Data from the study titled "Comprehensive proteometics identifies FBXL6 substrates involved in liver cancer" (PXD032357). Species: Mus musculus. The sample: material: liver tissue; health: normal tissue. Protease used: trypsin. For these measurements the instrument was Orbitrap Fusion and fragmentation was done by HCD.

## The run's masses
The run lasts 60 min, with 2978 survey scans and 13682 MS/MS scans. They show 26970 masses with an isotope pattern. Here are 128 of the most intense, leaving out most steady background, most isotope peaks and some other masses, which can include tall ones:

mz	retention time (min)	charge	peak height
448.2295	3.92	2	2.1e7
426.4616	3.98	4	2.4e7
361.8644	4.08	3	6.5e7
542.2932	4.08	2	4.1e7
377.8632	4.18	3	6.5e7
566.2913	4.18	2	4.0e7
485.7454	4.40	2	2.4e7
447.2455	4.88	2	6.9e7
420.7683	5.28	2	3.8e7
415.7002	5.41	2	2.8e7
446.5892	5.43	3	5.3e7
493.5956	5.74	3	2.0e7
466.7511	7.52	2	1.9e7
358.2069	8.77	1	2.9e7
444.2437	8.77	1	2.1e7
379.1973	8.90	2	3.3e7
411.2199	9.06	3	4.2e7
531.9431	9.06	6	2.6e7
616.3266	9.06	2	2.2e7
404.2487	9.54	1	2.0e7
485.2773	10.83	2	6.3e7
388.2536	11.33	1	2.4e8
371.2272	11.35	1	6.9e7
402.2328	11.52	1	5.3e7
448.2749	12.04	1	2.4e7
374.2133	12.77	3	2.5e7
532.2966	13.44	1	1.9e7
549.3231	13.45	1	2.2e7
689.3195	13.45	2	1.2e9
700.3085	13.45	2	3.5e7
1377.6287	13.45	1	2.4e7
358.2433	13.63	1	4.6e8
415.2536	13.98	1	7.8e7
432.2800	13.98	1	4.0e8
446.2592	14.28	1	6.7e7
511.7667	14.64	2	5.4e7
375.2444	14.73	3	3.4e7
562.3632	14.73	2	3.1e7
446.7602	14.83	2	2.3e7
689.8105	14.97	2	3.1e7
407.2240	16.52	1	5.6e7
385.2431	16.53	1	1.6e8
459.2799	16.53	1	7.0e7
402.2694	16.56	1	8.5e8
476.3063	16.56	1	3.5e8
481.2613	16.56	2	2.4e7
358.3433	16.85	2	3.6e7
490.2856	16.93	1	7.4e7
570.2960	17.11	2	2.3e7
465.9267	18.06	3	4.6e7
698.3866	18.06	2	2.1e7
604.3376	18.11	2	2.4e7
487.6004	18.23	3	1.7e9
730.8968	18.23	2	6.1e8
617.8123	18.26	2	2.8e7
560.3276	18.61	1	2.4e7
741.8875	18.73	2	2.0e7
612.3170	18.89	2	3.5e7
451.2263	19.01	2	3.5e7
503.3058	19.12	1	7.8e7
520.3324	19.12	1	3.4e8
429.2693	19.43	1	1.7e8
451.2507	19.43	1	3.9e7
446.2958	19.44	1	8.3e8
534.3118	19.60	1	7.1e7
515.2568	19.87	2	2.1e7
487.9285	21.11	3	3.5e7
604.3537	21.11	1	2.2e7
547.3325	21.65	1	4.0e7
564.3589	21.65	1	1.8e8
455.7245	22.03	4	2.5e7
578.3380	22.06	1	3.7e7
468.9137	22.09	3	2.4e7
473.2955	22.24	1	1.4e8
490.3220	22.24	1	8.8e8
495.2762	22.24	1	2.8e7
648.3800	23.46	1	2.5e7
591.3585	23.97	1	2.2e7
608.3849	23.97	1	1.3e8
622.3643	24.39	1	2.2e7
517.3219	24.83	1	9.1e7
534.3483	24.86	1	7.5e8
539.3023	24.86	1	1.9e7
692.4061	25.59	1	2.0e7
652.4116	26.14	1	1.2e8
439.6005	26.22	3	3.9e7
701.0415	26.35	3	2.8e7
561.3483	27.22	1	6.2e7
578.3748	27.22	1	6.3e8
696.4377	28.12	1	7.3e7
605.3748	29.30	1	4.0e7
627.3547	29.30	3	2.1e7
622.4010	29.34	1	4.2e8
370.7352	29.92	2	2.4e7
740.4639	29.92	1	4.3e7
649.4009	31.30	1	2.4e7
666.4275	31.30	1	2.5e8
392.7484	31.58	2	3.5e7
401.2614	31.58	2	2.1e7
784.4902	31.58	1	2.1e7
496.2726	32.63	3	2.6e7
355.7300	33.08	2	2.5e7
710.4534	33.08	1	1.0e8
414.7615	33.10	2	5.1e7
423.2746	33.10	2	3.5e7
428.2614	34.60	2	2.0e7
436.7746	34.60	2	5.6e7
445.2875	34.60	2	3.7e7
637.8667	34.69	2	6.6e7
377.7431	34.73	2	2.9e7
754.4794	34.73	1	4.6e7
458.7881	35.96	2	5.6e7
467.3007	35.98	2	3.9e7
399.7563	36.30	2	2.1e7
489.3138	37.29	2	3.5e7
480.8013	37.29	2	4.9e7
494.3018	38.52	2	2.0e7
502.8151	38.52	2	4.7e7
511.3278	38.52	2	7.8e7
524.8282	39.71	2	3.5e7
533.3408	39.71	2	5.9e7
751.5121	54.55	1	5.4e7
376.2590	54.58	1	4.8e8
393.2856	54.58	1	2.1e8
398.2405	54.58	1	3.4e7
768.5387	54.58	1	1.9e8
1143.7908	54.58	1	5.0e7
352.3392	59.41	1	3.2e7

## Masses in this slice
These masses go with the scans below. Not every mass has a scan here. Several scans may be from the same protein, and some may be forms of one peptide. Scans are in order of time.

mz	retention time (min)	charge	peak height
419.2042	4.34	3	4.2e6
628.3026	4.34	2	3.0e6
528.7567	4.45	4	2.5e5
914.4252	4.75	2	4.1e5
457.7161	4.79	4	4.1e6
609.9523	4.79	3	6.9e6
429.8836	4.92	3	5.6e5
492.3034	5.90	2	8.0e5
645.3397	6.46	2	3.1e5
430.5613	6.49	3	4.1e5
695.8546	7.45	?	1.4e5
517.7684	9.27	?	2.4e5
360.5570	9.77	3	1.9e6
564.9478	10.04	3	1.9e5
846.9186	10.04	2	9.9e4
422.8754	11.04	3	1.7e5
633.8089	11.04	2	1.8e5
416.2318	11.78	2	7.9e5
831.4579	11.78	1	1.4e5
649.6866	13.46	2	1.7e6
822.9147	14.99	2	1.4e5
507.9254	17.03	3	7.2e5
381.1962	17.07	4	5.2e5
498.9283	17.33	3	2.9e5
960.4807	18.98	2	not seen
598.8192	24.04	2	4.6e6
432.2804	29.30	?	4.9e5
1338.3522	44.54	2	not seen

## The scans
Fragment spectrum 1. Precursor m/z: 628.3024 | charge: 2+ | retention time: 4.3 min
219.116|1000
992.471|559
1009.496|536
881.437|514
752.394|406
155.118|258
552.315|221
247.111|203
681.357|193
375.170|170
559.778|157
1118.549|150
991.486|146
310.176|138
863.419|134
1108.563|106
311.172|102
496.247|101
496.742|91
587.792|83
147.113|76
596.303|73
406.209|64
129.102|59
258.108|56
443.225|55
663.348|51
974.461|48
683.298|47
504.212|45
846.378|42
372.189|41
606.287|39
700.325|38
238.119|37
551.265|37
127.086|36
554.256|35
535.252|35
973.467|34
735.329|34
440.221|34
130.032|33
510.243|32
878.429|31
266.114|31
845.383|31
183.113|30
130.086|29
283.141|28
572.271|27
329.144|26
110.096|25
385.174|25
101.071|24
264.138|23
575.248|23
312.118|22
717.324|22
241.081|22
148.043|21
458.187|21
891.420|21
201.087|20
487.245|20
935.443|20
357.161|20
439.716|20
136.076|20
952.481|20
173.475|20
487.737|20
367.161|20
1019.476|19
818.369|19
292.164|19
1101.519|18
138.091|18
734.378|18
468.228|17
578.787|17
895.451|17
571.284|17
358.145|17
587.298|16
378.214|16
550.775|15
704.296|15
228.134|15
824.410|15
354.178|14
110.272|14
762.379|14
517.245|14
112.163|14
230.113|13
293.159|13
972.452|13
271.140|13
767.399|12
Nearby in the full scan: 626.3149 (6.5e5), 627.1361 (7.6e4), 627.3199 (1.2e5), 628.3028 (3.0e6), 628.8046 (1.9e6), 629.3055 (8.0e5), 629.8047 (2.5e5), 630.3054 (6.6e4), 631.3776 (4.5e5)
ID: M[Oxidation]VQEAEK[GG]YK (confidence 99%)
Fragment assignments:
147.113	y1
310.176	y2
552.315	y3
681.357	y4
752.394	y5
881.437	y6
1009.496	y7
1108.563	y8
247.111	b2
375.170	b3
504.212	b4
575.248	b5
704.296	b6
129.102	y1-H2O
130.086	y1-NH3
292.164	y2-H2O
663.348	y4-H2O
734.378	y5-H2O
863.419	y6-H2O
991.486	y7-H2O
992.471	y7-NH3
496.247	y7-H2O^2
496.742	y7-NH3^2
183.113	b2-CH4SO
311.172	b3-CH4SO
357.161	b3-H2O
358.145	b3-NH3
219.116	a2
596.303	precursor-CH4SO^2
201.087	int EA
228.134	int VQ
230.113	int QE-CO
258.108	int QE
329.144	int QEA
354.178	int EK[GG]-H2O
372.189	int EK[GG]
378.214	int K[GG]Y-CO
406.209	int K[GG]Y
443.225	int AEK[GG]
458.187	int QEAE
517.245	int EK[GG]Y-H2O
535.252	int EK[GG]Y
572.271	int EAEK[GG]
606.287	int AEK[GG]Y
101.071	immonium Q
136.076	immonium Y

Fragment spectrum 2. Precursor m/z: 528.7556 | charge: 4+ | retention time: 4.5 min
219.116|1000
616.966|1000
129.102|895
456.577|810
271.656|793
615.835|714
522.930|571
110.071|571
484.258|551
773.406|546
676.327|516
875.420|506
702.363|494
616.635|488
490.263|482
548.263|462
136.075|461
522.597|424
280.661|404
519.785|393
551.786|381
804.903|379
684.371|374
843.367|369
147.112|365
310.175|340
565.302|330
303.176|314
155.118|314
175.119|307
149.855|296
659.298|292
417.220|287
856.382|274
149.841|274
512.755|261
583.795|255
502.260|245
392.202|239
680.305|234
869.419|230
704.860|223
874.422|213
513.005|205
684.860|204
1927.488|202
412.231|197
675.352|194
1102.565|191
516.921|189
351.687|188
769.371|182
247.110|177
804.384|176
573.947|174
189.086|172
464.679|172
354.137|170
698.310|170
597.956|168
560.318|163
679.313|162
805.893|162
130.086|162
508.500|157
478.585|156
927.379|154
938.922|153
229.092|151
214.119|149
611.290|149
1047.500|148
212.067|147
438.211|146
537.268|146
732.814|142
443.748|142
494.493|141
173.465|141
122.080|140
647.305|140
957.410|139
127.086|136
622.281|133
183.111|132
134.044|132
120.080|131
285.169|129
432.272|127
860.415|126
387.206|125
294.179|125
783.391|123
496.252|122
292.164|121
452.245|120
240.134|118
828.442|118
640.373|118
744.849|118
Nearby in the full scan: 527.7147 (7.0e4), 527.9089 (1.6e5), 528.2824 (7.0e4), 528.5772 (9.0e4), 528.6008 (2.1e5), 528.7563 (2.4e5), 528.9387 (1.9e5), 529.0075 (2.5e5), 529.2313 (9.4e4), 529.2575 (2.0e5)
ID: M[Oxidation]VQEAEK[GG]YKAEDEKQR (confidence 99%)
Fragment assignments:
175.119	y1
303.176	y2
560.318	y4
280.661	y4^2
675.352	y5
804.384	y6
875.420	y7
438.211	y7^2
502.260	y8^2
583.795	y9^2
704.860	y10^2
769.371	y11^2
804.903	y12^2
869.419	y13^2
247.110	b2
285.169	y2-H2O
271.656	y4-H2O^2
860.415	y13-H2O^2
183.111	b2-CH4SO
219.116	a2
512.755	precursor-CH4SO^4
136.075	immonium Y
513.005	precursor-CH4SO^4+i

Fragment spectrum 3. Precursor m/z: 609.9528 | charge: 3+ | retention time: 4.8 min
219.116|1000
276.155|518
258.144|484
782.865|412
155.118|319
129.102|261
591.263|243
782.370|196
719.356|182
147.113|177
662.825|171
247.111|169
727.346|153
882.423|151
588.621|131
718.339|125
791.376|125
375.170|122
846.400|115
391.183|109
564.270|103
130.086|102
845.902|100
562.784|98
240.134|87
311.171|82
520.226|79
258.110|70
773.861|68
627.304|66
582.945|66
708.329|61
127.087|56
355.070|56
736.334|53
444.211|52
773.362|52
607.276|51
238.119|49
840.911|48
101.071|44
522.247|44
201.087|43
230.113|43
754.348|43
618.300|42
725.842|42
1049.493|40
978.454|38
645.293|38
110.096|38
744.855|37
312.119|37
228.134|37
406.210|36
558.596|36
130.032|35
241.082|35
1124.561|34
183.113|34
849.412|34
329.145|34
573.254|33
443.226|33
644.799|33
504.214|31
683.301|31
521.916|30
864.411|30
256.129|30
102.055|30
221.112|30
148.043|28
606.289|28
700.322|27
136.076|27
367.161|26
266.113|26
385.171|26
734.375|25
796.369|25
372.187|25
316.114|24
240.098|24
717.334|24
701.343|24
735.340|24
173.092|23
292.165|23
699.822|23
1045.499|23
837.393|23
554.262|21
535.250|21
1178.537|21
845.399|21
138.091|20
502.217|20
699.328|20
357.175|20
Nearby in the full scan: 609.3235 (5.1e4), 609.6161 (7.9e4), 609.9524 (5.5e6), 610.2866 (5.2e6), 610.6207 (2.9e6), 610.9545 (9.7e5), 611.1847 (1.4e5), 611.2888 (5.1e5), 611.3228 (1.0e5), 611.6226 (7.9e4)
Against scan 2, this peptide measures about 284.16 Da lighter. Recurring here: that scan's b2. Moved by the same mass, divided by the ion's charge: scan 2's y4 to 276.155 (y2 here), y6 to 520.226 (y4 here), y7 to 591.263 (y5 here), y10^2 to 562.784 (y8^2 here), y11^2 to 627.304 (y9^2 here).
ID: M[Oxidation]VQEAEK[GG]YKAEDEK (confidence 99%)
Fragment assignments:
147.113	y1
276.155	y2
391.183	y3
520.226	y4
591.263	y5
719.356	y6
882.423	y7
1124.561	y8
562.784	y8^2
627.304	y9^2
662.825	y10^2
727.346	y11^2
791.376	y12^2
840.911	y13^2
247.111	b2
375.170	b3
504.214	b4
129.102	y1-H2O
130.086	y1-NH3
258.144	y2-H2O
502.217	y4-H2O
573.254	y5-H2O
701.343	y6-H2O
864.411	y7-H2O
618.300	y9-H2O^2
718.339	y11-H2O^2
782.370	y12-H2O^2
782.865	y12-NH3^2
183.113	b2-CH4SO
311.171	b3-CH4SO
1045.499	b8-CH4SO
219.116	a2
588.621	precursor-CH4SO^3
173.092	int EA-CO
201.087	int EA
228.134	int VQ
230.113	int QE-CO
240.098	int QE-H2O
258.110	int QE
292.165	int YK
316.114	int AED
329.145	int QEA
357.175	int VQE
372.187	int EK[GG]
406.210	int K[GG]Y
443.226	int AEK[GG]
444.211	int KAED
535.250	int EK[GG]Y
606.289	int AEK[GG]Y
101.071	immonium Q
102.055	immonium E
136.076	immonium Y

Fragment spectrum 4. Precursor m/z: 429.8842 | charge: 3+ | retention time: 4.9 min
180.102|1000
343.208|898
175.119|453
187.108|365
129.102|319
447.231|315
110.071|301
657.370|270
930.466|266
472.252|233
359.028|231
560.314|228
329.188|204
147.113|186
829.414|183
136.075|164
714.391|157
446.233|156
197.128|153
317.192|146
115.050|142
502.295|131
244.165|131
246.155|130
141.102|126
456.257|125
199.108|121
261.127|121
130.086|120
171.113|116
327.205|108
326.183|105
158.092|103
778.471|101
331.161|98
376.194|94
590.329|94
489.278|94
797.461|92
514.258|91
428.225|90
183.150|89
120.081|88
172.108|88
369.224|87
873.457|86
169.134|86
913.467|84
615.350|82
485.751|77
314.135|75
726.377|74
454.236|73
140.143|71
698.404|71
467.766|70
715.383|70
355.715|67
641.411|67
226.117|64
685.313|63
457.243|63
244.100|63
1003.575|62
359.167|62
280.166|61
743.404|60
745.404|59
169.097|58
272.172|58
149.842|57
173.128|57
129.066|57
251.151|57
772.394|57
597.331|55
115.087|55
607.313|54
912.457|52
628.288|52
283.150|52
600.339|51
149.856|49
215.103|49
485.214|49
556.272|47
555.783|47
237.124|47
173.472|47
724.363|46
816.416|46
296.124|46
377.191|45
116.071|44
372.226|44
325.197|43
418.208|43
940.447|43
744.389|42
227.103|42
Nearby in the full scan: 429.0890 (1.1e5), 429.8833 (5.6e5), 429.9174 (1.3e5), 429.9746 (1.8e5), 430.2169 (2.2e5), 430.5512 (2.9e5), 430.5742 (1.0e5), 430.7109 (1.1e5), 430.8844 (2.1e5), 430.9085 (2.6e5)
ID: IM[Oxidation]PTDK[GG]EPAR (confidence 99%)
Fragment assignments:
175.119	y1
246.155	y2
343.208	y3
172.108	y3^2
472.252	y4
714.391	y5
829.414	y6
930.466	y7
514.258	y8^2
261.127	b2
158.092	y1-NH3
325.197	y3-H2O
326.183	y3-NH3
454.236	y4-H2O
912.457	y7-H2O
197.128	b2-CH4SO
296.124	int PTD-H2O
314.135	int PTD
556.272	int PTDK[GG]
685.313	int PTDK[GG]E

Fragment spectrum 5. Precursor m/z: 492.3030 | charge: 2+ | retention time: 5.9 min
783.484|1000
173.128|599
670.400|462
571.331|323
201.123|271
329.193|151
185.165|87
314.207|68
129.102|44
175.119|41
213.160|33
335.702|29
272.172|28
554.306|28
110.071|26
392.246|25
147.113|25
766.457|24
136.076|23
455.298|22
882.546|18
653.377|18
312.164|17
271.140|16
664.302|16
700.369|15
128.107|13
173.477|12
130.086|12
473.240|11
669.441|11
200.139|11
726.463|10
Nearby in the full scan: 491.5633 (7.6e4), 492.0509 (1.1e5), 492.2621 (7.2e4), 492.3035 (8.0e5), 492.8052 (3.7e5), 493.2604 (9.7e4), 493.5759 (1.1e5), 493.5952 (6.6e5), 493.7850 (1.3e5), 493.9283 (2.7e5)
ID: TVIVK[GG]GPR (confidence 99%)
Fragment assignments:
175.119	y1
272.172	y2
329.193	y3
571.331	y4
670.400	y5
335.702	y5^2
783.484	y6
392.246	y6^2
882.546	y7
201.123	b2
314.207	b3
312.164	y3-NH3
554.306	y4-NH3
653.377	y5-NH3
766.457	y6-NH3
173.128	a2
185.165	int VI-CO
213.160	int VI
455.298	int IVK[GG]

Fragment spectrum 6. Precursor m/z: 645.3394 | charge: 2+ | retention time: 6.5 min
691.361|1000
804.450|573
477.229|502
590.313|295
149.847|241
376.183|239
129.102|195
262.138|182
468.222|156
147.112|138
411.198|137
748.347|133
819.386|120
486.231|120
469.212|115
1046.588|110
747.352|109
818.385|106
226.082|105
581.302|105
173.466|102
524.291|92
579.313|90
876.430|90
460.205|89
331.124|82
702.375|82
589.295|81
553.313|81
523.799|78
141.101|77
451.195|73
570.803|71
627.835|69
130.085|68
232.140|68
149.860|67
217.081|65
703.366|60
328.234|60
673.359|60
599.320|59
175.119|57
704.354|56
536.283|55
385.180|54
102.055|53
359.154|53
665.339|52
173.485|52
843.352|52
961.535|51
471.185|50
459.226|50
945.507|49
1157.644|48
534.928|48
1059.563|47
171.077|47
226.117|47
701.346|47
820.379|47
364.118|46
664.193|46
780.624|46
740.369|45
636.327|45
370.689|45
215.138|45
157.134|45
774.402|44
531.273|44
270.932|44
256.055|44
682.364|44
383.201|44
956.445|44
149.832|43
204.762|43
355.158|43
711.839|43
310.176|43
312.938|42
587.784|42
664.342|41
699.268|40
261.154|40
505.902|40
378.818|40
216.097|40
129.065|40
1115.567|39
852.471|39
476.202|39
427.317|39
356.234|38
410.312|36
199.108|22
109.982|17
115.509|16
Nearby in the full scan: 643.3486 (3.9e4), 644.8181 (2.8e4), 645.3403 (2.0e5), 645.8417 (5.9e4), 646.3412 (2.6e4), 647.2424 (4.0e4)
ID: ENK[GG]ITITNDK (confidence 99%)
Fragment assignments:
147.112	y1
262.138	y2
376.183	y3
477.229	y4
590.313	y5
691.361	y6
804.450	y7
1046.588	y8
523.799	y8^2
486.231	b3
599.320	b4
129.102	y1-H2O
130.085	y1-NH3
359.154	y3-NH3
459.226	y4-H2O
460.205	y4-NH3
673.359	y6-H2O
226.082	b2-H2O
468.222	b3-H2O
469.212	b3-NH3
581.302	b4-H2O
682.364	b5-H2O
102.055	a1
216.097	a2
636.327	precursor-H2O^2
215.138	int IT
331.124	int TND

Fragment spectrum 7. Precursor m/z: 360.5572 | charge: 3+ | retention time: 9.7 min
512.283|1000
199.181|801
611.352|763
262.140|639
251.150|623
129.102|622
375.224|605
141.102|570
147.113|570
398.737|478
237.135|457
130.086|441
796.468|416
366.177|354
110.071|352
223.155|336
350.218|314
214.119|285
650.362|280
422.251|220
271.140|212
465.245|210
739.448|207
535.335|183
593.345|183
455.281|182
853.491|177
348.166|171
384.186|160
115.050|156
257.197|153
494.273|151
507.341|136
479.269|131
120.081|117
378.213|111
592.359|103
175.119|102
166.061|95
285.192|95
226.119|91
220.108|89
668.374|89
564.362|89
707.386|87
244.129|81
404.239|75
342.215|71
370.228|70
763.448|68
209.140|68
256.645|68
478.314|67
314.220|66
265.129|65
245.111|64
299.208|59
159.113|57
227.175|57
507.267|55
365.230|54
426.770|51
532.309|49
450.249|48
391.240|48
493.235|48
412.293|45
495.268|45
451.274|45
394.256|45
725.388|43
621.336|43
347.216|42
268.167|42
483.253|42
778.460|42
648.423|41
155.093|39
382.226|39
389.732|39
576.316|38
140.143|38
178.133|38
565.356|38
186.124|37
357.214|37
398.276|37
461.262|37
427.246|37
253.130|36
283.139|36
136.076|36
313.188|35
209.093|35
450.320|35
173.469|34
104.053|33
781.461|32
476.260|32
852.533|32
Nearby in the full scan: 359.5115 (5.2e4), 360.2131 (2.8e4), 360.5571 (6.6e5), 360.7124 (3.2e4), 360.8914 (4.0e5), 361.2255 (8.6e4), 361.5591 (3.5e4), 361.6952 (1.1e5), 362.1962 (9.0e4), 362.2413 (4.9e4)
ID: LIK[GG]VHLDK (confidence 99%)
Fragment assignments:
147.113	y1
262.140	y2
375.224	y3
512.283	y4
256.645	y4^2
611.352	y5
853.491	y6
427.246	y6^2
227.175	b2
129.102	y1-H2O
130.086	y1-NH3
244.129	y2-H2O
245.111	y2-NH3
357.214	y3-H2O
494.273	y4-H2O
593.345	y5-H2O
199.181	a2
350.218	int VHL
366.177	int HLD
465.245	int VHLD
479.269	int K[GG]VH
592.359	int IK[GG]VH
110.071	immonium H

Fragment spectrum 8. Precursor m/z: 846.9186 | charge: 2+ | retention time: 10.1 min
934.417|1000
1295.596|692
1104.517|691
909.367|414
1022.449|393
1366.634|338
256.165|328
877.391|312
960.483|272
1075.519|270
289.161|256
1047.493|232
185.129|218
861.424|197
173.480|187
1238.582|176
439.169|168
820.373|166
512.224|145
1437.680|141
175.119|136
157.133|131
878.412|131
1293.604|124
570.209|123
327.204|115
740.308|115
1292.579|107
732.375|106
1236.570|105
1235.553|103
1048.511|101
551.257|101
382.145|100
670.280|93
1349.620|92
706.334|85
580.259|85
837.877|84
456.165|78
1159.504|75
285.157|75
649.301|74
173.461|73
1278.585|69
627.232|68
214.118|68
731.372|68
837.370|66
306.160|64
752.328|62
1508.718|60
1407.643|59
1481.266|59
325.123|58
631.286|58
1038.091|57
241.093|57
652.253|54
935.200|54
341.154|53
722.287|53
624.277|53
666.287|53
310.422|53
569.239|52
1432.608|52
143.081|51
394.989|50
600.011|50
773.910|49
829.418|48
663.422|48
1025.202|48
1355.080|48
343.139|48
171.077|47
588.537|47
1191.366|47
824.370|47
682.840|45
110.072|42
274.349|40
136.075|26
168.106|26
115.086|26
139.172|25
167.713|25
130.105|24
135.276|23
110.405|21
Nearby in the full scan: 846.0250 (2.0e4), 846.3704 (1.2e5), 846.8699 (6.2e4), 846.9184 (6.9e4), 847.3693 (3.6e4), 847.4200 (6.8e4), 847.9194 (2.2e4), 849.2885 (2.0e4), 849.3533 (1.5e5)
ID: ALAAAGYDVEK[GG]NNSR (confidence 99%)
Fragment assignments:
175.119	y1
732.375	y5
861.424	y6
960.483	y7
1075.519	y8
1238.582	y9
1295.596	y10
1366.634	y11
1437.680	y12
1508.718	y13
185.129	b2
256.165	b3
327.204	b4
1278.585	y10-NH3
1349.620	y11-NH3
157.133	a2
214.118	int AAA
136.075	immonium Y

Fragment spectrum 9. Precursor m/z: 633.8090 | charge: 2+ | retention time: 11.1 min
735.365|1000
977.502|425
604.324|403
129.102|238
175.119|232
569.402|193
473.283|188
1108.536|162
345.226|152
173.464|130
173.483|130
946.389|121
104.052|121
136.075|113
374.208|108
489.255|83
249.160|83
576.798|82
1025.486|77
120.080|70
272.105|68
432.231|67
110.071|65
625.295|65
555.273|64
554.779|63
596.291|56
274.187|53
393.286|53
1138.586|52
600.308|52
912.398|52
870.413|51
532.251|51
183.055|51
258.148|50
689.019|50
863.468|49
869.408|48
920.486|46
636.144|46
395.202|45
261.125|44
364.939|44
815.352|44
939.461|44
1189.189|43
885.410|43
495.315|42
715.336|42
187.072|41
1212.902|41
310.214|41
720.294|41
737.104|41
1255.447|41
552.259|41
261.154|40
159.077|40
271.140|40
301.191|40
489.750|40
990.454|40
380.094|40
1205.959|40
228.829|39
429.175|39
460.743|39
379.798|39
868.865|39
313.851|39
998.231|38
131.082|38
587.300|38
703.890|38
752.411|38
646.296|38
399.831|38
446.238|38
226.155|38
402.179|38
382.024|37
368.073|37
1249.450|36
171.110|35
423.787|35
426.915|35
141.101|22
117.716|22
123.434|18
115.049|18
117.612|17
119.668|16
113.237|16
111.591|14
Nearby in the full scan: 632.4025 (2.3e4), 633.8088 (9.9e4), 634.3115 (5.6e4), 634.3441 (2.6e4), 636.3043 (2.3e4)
ID: GTMK[GG]MMQAVR (confidence 99%)
Fragment assignments:
175.119	y1
274.187	y2
345.226	y3
473.283	y4
604.324	y5
735.365	y6
977.502	y7
489.255	y7^2
1108.536	y8
554.779	y8^2
159.077	b2
532.251	b4
587.300	y5-NH3
596.291	y9-H2O^2
272.105	b3-H2O
131.082	a2
625.295	precursor-NH3^2
104.052	immonium M

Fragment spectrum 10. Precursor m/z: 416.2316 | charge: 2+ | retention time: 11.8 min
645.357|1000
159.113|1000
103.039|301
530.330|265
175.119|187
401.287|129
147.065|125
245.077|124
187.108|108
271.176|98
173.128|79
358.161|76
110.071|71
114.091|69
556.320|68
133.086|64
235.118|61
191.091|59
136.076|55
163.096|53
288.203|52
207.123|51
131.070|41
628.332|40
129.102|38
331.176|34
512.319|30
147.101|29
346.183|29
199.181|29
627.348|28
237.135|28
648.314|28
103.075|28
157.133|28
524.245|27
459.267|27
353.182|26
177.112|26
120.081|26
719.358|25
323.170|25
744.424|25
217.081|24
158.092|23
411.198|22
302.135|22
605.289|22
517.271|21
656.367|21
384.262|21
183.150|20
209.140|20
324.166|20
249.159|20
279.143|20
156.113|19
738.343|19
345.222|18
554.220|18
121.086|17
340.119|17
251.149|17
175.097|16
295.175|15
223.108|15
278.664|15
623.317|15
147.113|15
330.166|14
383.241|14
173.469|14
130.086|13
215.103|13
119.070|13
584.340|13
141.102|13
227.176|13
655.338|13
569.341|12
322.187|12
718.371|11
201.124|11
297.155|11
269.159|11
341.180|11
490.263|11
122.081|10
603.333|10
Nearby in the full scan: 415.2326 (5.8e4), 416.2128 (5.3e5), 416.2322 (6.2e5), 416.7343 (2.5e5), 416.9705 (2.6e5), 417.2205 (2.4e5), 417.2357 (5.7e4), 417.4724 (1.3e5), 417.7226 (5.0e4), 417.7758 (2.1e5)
ID: SVDEIIR (confidence 95%)
Fragment assignments:
175.119	y1
288.203	y2
401.287	y3
530.330	y4
645.357	y5
744.424	y6
187.108	b2
302.135	b3
158.092	y1-NH3
271.176	y2-NH3
384.262	y3-NH3
512.319	y4-H2O
627.348	y5-H2O
628.332	y5-NH3
159.113	a2
199.181	int II-CO
215.103	int VD
217.081	int DE-CO
227.176	int II
245.077	int DE
358.161	int DEI

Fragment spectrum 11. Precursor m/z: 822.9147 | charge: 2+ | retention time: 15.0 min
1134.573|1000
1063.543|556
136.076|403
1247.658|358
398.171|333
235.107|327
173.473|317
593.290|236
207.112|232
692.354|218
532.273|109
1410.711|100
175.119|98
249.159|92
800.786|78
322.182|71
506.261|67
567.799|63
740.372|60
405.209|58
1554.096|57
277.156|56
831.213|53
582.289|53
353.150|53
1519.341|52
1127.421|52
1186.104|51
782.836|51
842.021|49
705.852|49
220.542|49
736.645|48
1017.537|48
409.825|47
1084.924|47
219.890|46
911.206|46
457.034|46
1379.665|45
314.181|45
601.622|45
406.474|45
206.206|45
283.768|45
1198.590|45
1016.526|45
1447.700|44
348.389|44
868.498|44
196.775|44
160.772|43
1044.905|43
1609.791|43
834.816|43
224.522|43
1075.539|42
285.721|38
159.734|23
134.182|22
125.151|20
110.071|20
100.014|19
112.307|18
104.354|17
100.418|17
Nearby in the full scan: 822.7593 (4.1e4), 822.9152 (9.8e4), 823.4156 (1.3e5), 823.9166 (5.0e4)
ID: AYYIAK[GG]EVSTTER (confidence 99%)
Fragment assignments:
175.119	y1
405.209	y3
506.261	y4
593.290	y5
692.354	y6
1063.543	y8
532.273	y8^2
1134.573	y9
567.799	y9^2
1247.658	y10
1410.711	y11
705.852	y11^2
235.107	b2
398.171	b3
582.289	b5
207.112	a2
249.159	int YI-CO
277.156	int YI
314.181	int AK[GG]
136.076	immonium Y

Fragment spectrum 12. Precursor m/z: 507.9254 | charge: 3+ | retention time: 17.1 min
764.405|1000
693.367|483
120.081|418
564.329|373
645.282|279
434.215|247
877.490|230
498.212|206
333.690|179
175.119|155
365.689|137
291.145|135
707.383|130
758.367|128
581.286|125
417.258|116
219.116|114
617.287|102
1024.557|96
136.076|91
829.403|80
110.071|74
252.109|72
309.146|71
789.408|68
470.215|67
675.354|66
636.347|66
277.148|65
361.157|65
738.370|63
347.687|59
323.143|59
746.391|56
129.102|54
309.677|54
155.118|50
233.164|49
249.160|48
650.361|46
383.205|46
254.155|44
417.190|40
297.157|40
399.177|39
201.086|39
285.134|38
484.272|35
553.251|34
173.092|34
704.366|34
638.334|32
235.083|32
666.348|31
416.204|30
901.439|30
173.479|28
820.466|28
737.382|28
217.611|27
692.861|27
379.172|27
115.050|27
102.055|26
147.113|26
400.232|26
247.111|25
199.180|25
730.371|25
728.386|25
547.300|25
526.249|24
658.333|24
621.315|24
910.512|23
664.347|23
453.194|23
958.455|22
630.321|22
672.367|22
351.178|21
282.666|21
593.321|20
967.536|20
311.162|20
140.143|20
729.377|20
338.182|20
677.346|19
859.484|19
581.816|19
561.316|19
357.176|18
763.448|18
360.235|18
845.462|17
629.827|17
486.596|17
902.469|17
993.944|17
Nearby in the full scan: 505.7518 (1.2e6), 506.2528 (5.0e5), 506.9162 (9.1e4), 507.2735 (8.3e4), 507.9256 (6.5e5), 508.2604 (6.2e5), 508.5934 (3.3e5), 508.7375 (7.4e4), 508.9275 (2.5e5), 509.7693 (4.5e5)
ID: M[Oxidation]VNHFIAEFK[GG]R (confidence 99%)
Fragment assignments:
175.119	y1
417.258	y2
564.329	y3
282.666	y3^2
693.367	y4
764.405	y5
877.490	y6
1024.557	y7
638.334	y9^2
247.111	b2
361.157	b3
498.212	b4
645.282	b5
323.143	b5^2
758.367	b6
829.403	b7
400.232	y2-NH3
547.300	y3-NH3
675.354	y4-H2O
338.182	y4-H2O^2
746.391	y5-H2O
859.484	y6-H2O
297.157	b3-CH4SO
434.215	b4-CH4SO
581.286	b5-CH4SO
219.116	a2
470.215	a4
617.287	a5
730.371	a6
486.596	precursor-CH4SO^3
173.092	int AE-CO
201.086	int AE
252.109	int NH
285.134	int HF
351.178	int VNH
399.177	int NHF
102.055	immonium E
110.071	immonium H
120.081	immonium F

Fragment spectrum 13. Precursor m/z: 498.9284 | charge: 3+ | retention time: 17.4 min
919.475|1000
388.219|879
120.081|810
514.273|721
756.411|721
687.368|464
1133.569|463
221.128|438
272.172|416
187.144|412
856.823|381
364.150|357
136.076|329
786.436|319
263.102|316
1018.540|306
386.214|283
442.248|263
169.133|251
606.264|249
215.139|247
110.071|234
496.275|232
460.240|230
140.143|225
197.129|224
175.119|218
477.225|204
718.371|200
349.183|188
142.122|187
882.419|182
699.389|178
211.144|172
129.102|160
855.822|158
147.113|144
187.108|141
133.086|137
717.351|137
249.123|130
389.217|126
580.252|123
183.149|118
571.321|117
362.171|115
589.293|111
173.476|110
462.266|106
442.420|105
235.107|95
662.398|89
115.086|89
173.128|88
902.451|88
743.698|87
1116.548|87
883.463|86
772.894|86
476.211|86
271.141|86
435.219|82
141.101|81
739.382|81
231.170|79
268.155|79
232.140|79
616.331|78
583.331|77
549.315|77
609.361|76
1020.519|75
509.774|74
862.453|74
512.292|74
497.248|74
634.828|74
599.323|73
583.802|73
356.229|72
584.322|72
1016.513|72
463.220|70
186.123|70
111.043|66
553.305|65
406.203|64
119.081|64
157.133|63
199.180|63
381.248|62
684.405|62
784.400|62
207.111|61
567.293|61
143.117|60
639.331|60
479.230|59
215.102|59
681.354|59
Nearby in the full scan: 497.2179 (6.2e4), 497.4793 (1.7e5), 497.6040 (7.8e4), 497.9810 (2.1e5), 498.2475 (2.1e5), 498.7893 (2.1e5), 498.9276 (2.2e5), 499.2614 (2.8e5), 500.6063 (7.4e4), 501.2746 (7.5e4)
ID: ITFDVYK[GG]QNPR (confidence 99%)
Fragment assignments:
175.119	y1
272.172	y2
386.214	y3
514.273	y4
756.411	y5
919.475	y6
460.240	y6^2
1018.540	y7
509.774	y7^2
1133.569	y8
567.293	y8^2
215.139	b2
497.248	y4-NH3
739.382	y5-NH3
902.451	y6-NH3
1116.548	y8-NH3
197.129	b2-H2O
187.144	a2
362.171	int FDV
364.150	int TFD
463.220	int TFDV
120.081	immonium F
136.076	immonium Y

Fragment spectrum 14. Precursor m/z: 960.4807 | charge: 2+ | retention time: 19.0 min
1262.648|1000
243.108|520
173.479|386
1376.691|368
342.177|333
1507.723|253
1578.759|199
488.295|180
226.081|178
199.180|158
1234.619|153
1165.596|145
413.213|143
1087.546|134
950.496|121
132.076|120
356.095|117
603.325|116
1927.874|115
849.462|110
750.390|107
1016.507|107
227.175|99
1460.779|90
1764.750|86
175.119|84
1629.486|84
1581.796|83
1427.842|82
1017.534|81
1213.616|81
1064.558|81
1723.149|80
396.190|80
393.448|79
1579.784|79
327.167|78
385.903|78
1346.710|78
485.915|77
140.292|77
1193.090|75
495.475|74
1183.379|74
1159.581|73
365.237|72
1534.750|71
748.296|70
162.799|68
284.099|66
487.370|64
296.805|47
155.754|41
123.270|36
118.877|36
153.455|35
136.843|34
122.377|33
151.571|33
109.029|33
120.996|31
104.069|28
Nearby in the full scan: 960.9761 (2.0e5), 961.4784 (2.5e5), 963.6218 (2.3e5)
ID: NQVAMNPTNTVFDAK[GG]R (confidence 90%)
Fragment assignments:
175.119	y1
488.295	y3
603.325	y4
750.390	y5
849.462	y6
950.496	y7
1064.558	y8
1165.596	y9
1262.648	y10
1376.691	y11
1507.723	y12
1578.759	y13
243.108	b2
342.177	b3
413.213	b4
226.081	b2-NH3
396.190	b4-NH3

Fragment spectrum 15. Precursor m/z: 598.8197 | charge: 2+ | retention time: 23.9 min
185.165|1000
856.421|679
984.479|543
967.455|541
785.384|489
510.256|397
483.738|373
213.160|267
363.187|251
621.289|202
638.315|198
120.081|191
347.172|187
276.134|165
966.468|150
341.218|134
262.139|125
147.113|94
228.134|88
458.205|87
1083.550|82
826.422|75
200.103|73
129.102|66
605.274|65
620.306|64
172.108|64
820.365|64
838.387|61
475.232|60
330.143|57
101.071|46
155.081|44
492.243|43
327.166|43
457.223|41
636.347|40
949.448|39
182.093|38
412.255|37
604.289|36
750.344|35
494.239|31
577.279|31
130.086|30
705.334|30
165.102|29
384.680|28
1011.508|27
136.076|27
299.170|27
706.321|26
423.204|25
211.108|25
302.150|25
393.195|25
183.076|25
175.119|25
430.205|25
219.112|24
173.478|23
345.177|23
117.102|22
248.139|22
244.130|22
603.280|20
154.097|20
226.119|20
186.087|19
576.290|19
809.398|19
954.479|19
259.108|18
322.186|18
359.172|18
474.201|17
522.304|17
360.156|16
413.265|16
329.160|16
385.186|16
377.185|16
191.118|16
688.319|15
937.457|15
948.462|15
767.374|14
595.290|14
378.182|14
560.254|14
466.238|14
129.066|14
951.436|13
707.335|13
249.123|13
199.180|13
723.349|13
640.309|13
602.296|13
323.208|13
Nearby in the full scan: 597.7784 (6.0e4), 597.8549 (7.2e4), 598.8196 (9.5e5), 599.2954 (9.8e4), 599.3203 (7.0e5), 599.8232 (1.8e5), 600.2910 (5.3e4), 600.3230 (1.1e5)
ID: LVQAFQFTDK (confidence 99%)
Fragment assignments:
147.113	y1
262.139	y2
363.187	y3
510.256	y4
638.315	y5
785.384	y6
393.195	y6^2
856.421	y7
984.479	y8
1083.550	y9
213.160	b2
341.218	b3
412.255	b4
129.102	y1-H2O
130.086	y1-NH3
244.130	y2-H2O
345.177	y3-H2O
492.243	y4-H2O
620.306	y5-H2O
621.289	y5-NH3
767.374	y6-H2O
384.680	y6-NH3^2
966.468	y8-H2O
967.455	y8-NH3
483.738	y8-H2O^2
323.208	b3-H2O
185.165	a2
172.108	int QA-CO
191.118	int AF-CO
200.103	int QA
219.112	int AF
228.134	int VQ
248.139	int FQ-CO
249.123	int FT
276.134	int FQ
299.170	int VQA
347.172	int QAF
359.172	int QFT-H2O
377.185	int QFT
423.204	int FQF
475.232	int QAFQ
494.239	int AFQF
101.071	immonium Q
120.081	immonium F

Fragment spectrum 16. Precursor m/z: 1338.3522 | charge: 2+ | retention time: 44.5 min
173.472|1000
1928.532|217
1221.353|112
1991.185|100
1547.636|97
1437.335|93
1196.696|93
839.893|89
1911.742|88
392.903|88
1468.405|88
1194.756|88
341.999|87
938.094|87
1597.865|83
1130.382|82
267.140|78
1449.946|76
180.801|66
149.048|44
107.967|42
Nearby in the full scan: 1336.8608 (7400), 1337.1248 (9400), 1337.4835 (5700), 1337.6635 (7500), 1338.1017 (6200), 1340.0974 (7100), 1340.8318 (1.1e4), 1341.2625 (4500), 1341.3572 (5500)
ID: unidentified

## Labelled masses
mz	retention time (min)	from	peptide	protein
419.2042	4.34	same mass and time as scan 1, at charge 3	M[Oxidation]VQEAEK[GG]YK	Hspa8
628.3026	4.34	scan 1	M[Oxidation]VQEAEK[GG]YK	Hspa8
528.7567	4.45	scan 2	M[Oxidation]VQEAEK[GG]YKAEDEKQR	Hspa8
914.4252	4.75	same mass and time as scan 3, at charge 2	M[Oxidation]VQEAEK[GG]YKAEDEK	Hspa8
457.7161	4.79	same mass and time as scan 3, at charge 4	M[Oxidation]VQEAEK[GG]YKAEDEK	Hspa8
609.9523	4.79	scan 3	M[Oxidation]VQEAEK[GG]YKAEDEK	Hspa8
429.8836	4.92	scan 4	IM[Oxidation]PTDK[GG]EPAR	Slc38a3
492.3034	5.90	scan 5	TVIVK[GG]GPR	Rpl9
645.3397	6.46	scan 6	ENK[GG]ITITNDK	Hspa8 (or a close relative)
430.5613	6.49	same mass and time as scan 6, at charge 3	ENK[GG]ITITNDK	Hspa8 (or a close relative)
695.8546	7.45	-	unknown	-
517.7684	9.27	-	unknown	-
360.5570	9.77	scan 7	LIK[GG]VHLDK	Rps7
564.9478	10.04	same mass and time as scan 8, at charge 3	ALAAAGYDVEK[GG]NNSR	H1-3 (or a close relative)
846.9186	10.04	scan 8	ALAAAGYDVEK[GG]NNSR	H1-3 (or a close relative)
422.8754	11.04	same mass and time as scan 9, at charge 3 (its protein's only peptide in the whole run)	GTMK[GG]MMQAVR	Gfod1 (rests on one peptide)
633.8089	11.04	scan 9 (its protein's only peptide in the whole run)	GTMK[GG]MMQAVR	Gfod1 (rests on one peptide)
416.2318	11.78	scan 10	SVDEIIR	Prdx1
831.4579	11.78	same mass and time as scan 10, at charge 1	SVDEIIR	Prdx1
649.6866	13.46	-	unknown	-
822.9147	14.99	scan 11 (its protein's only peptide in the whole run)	AYYIAK[GG]EVSTTER	Farp1 (rests on one peptide)
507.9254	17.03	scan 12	M[Oxidation]VNHFIAEFK[GG]R	Hspa8
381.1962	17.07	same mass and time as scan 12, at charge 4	M[Oxidation]VNHFIAEFK[GG]R	Hspa8
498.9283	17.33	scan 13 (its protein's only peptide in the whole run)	ITFDVYK[GG]QNPR	Cideb (rests on one peptide)
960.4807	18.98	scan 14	NQVAMNPTNTVFDAK[GG]R	Hspa8
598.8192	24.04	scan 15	LVQAFQFTDK	Prdx1
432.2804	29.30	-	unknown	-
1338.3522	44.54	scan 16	unknown	-

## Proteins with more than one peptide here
- Scans 1, 2, 3, 6, 12 and 14: 6 peptides of Heat shock cognate 71 kDa protein (Hspa8, P63017). These scans cover residues 57-72, 237-247, 498-507 and 518-533 of its 646 residues. 1 of the peptides could also come from a close relative.
- Scans 10 and 15: 2 peptides of Peroxiredoxin-1 (Prdx1, P35700). These scans cover residues 152-168 of its 199 residues.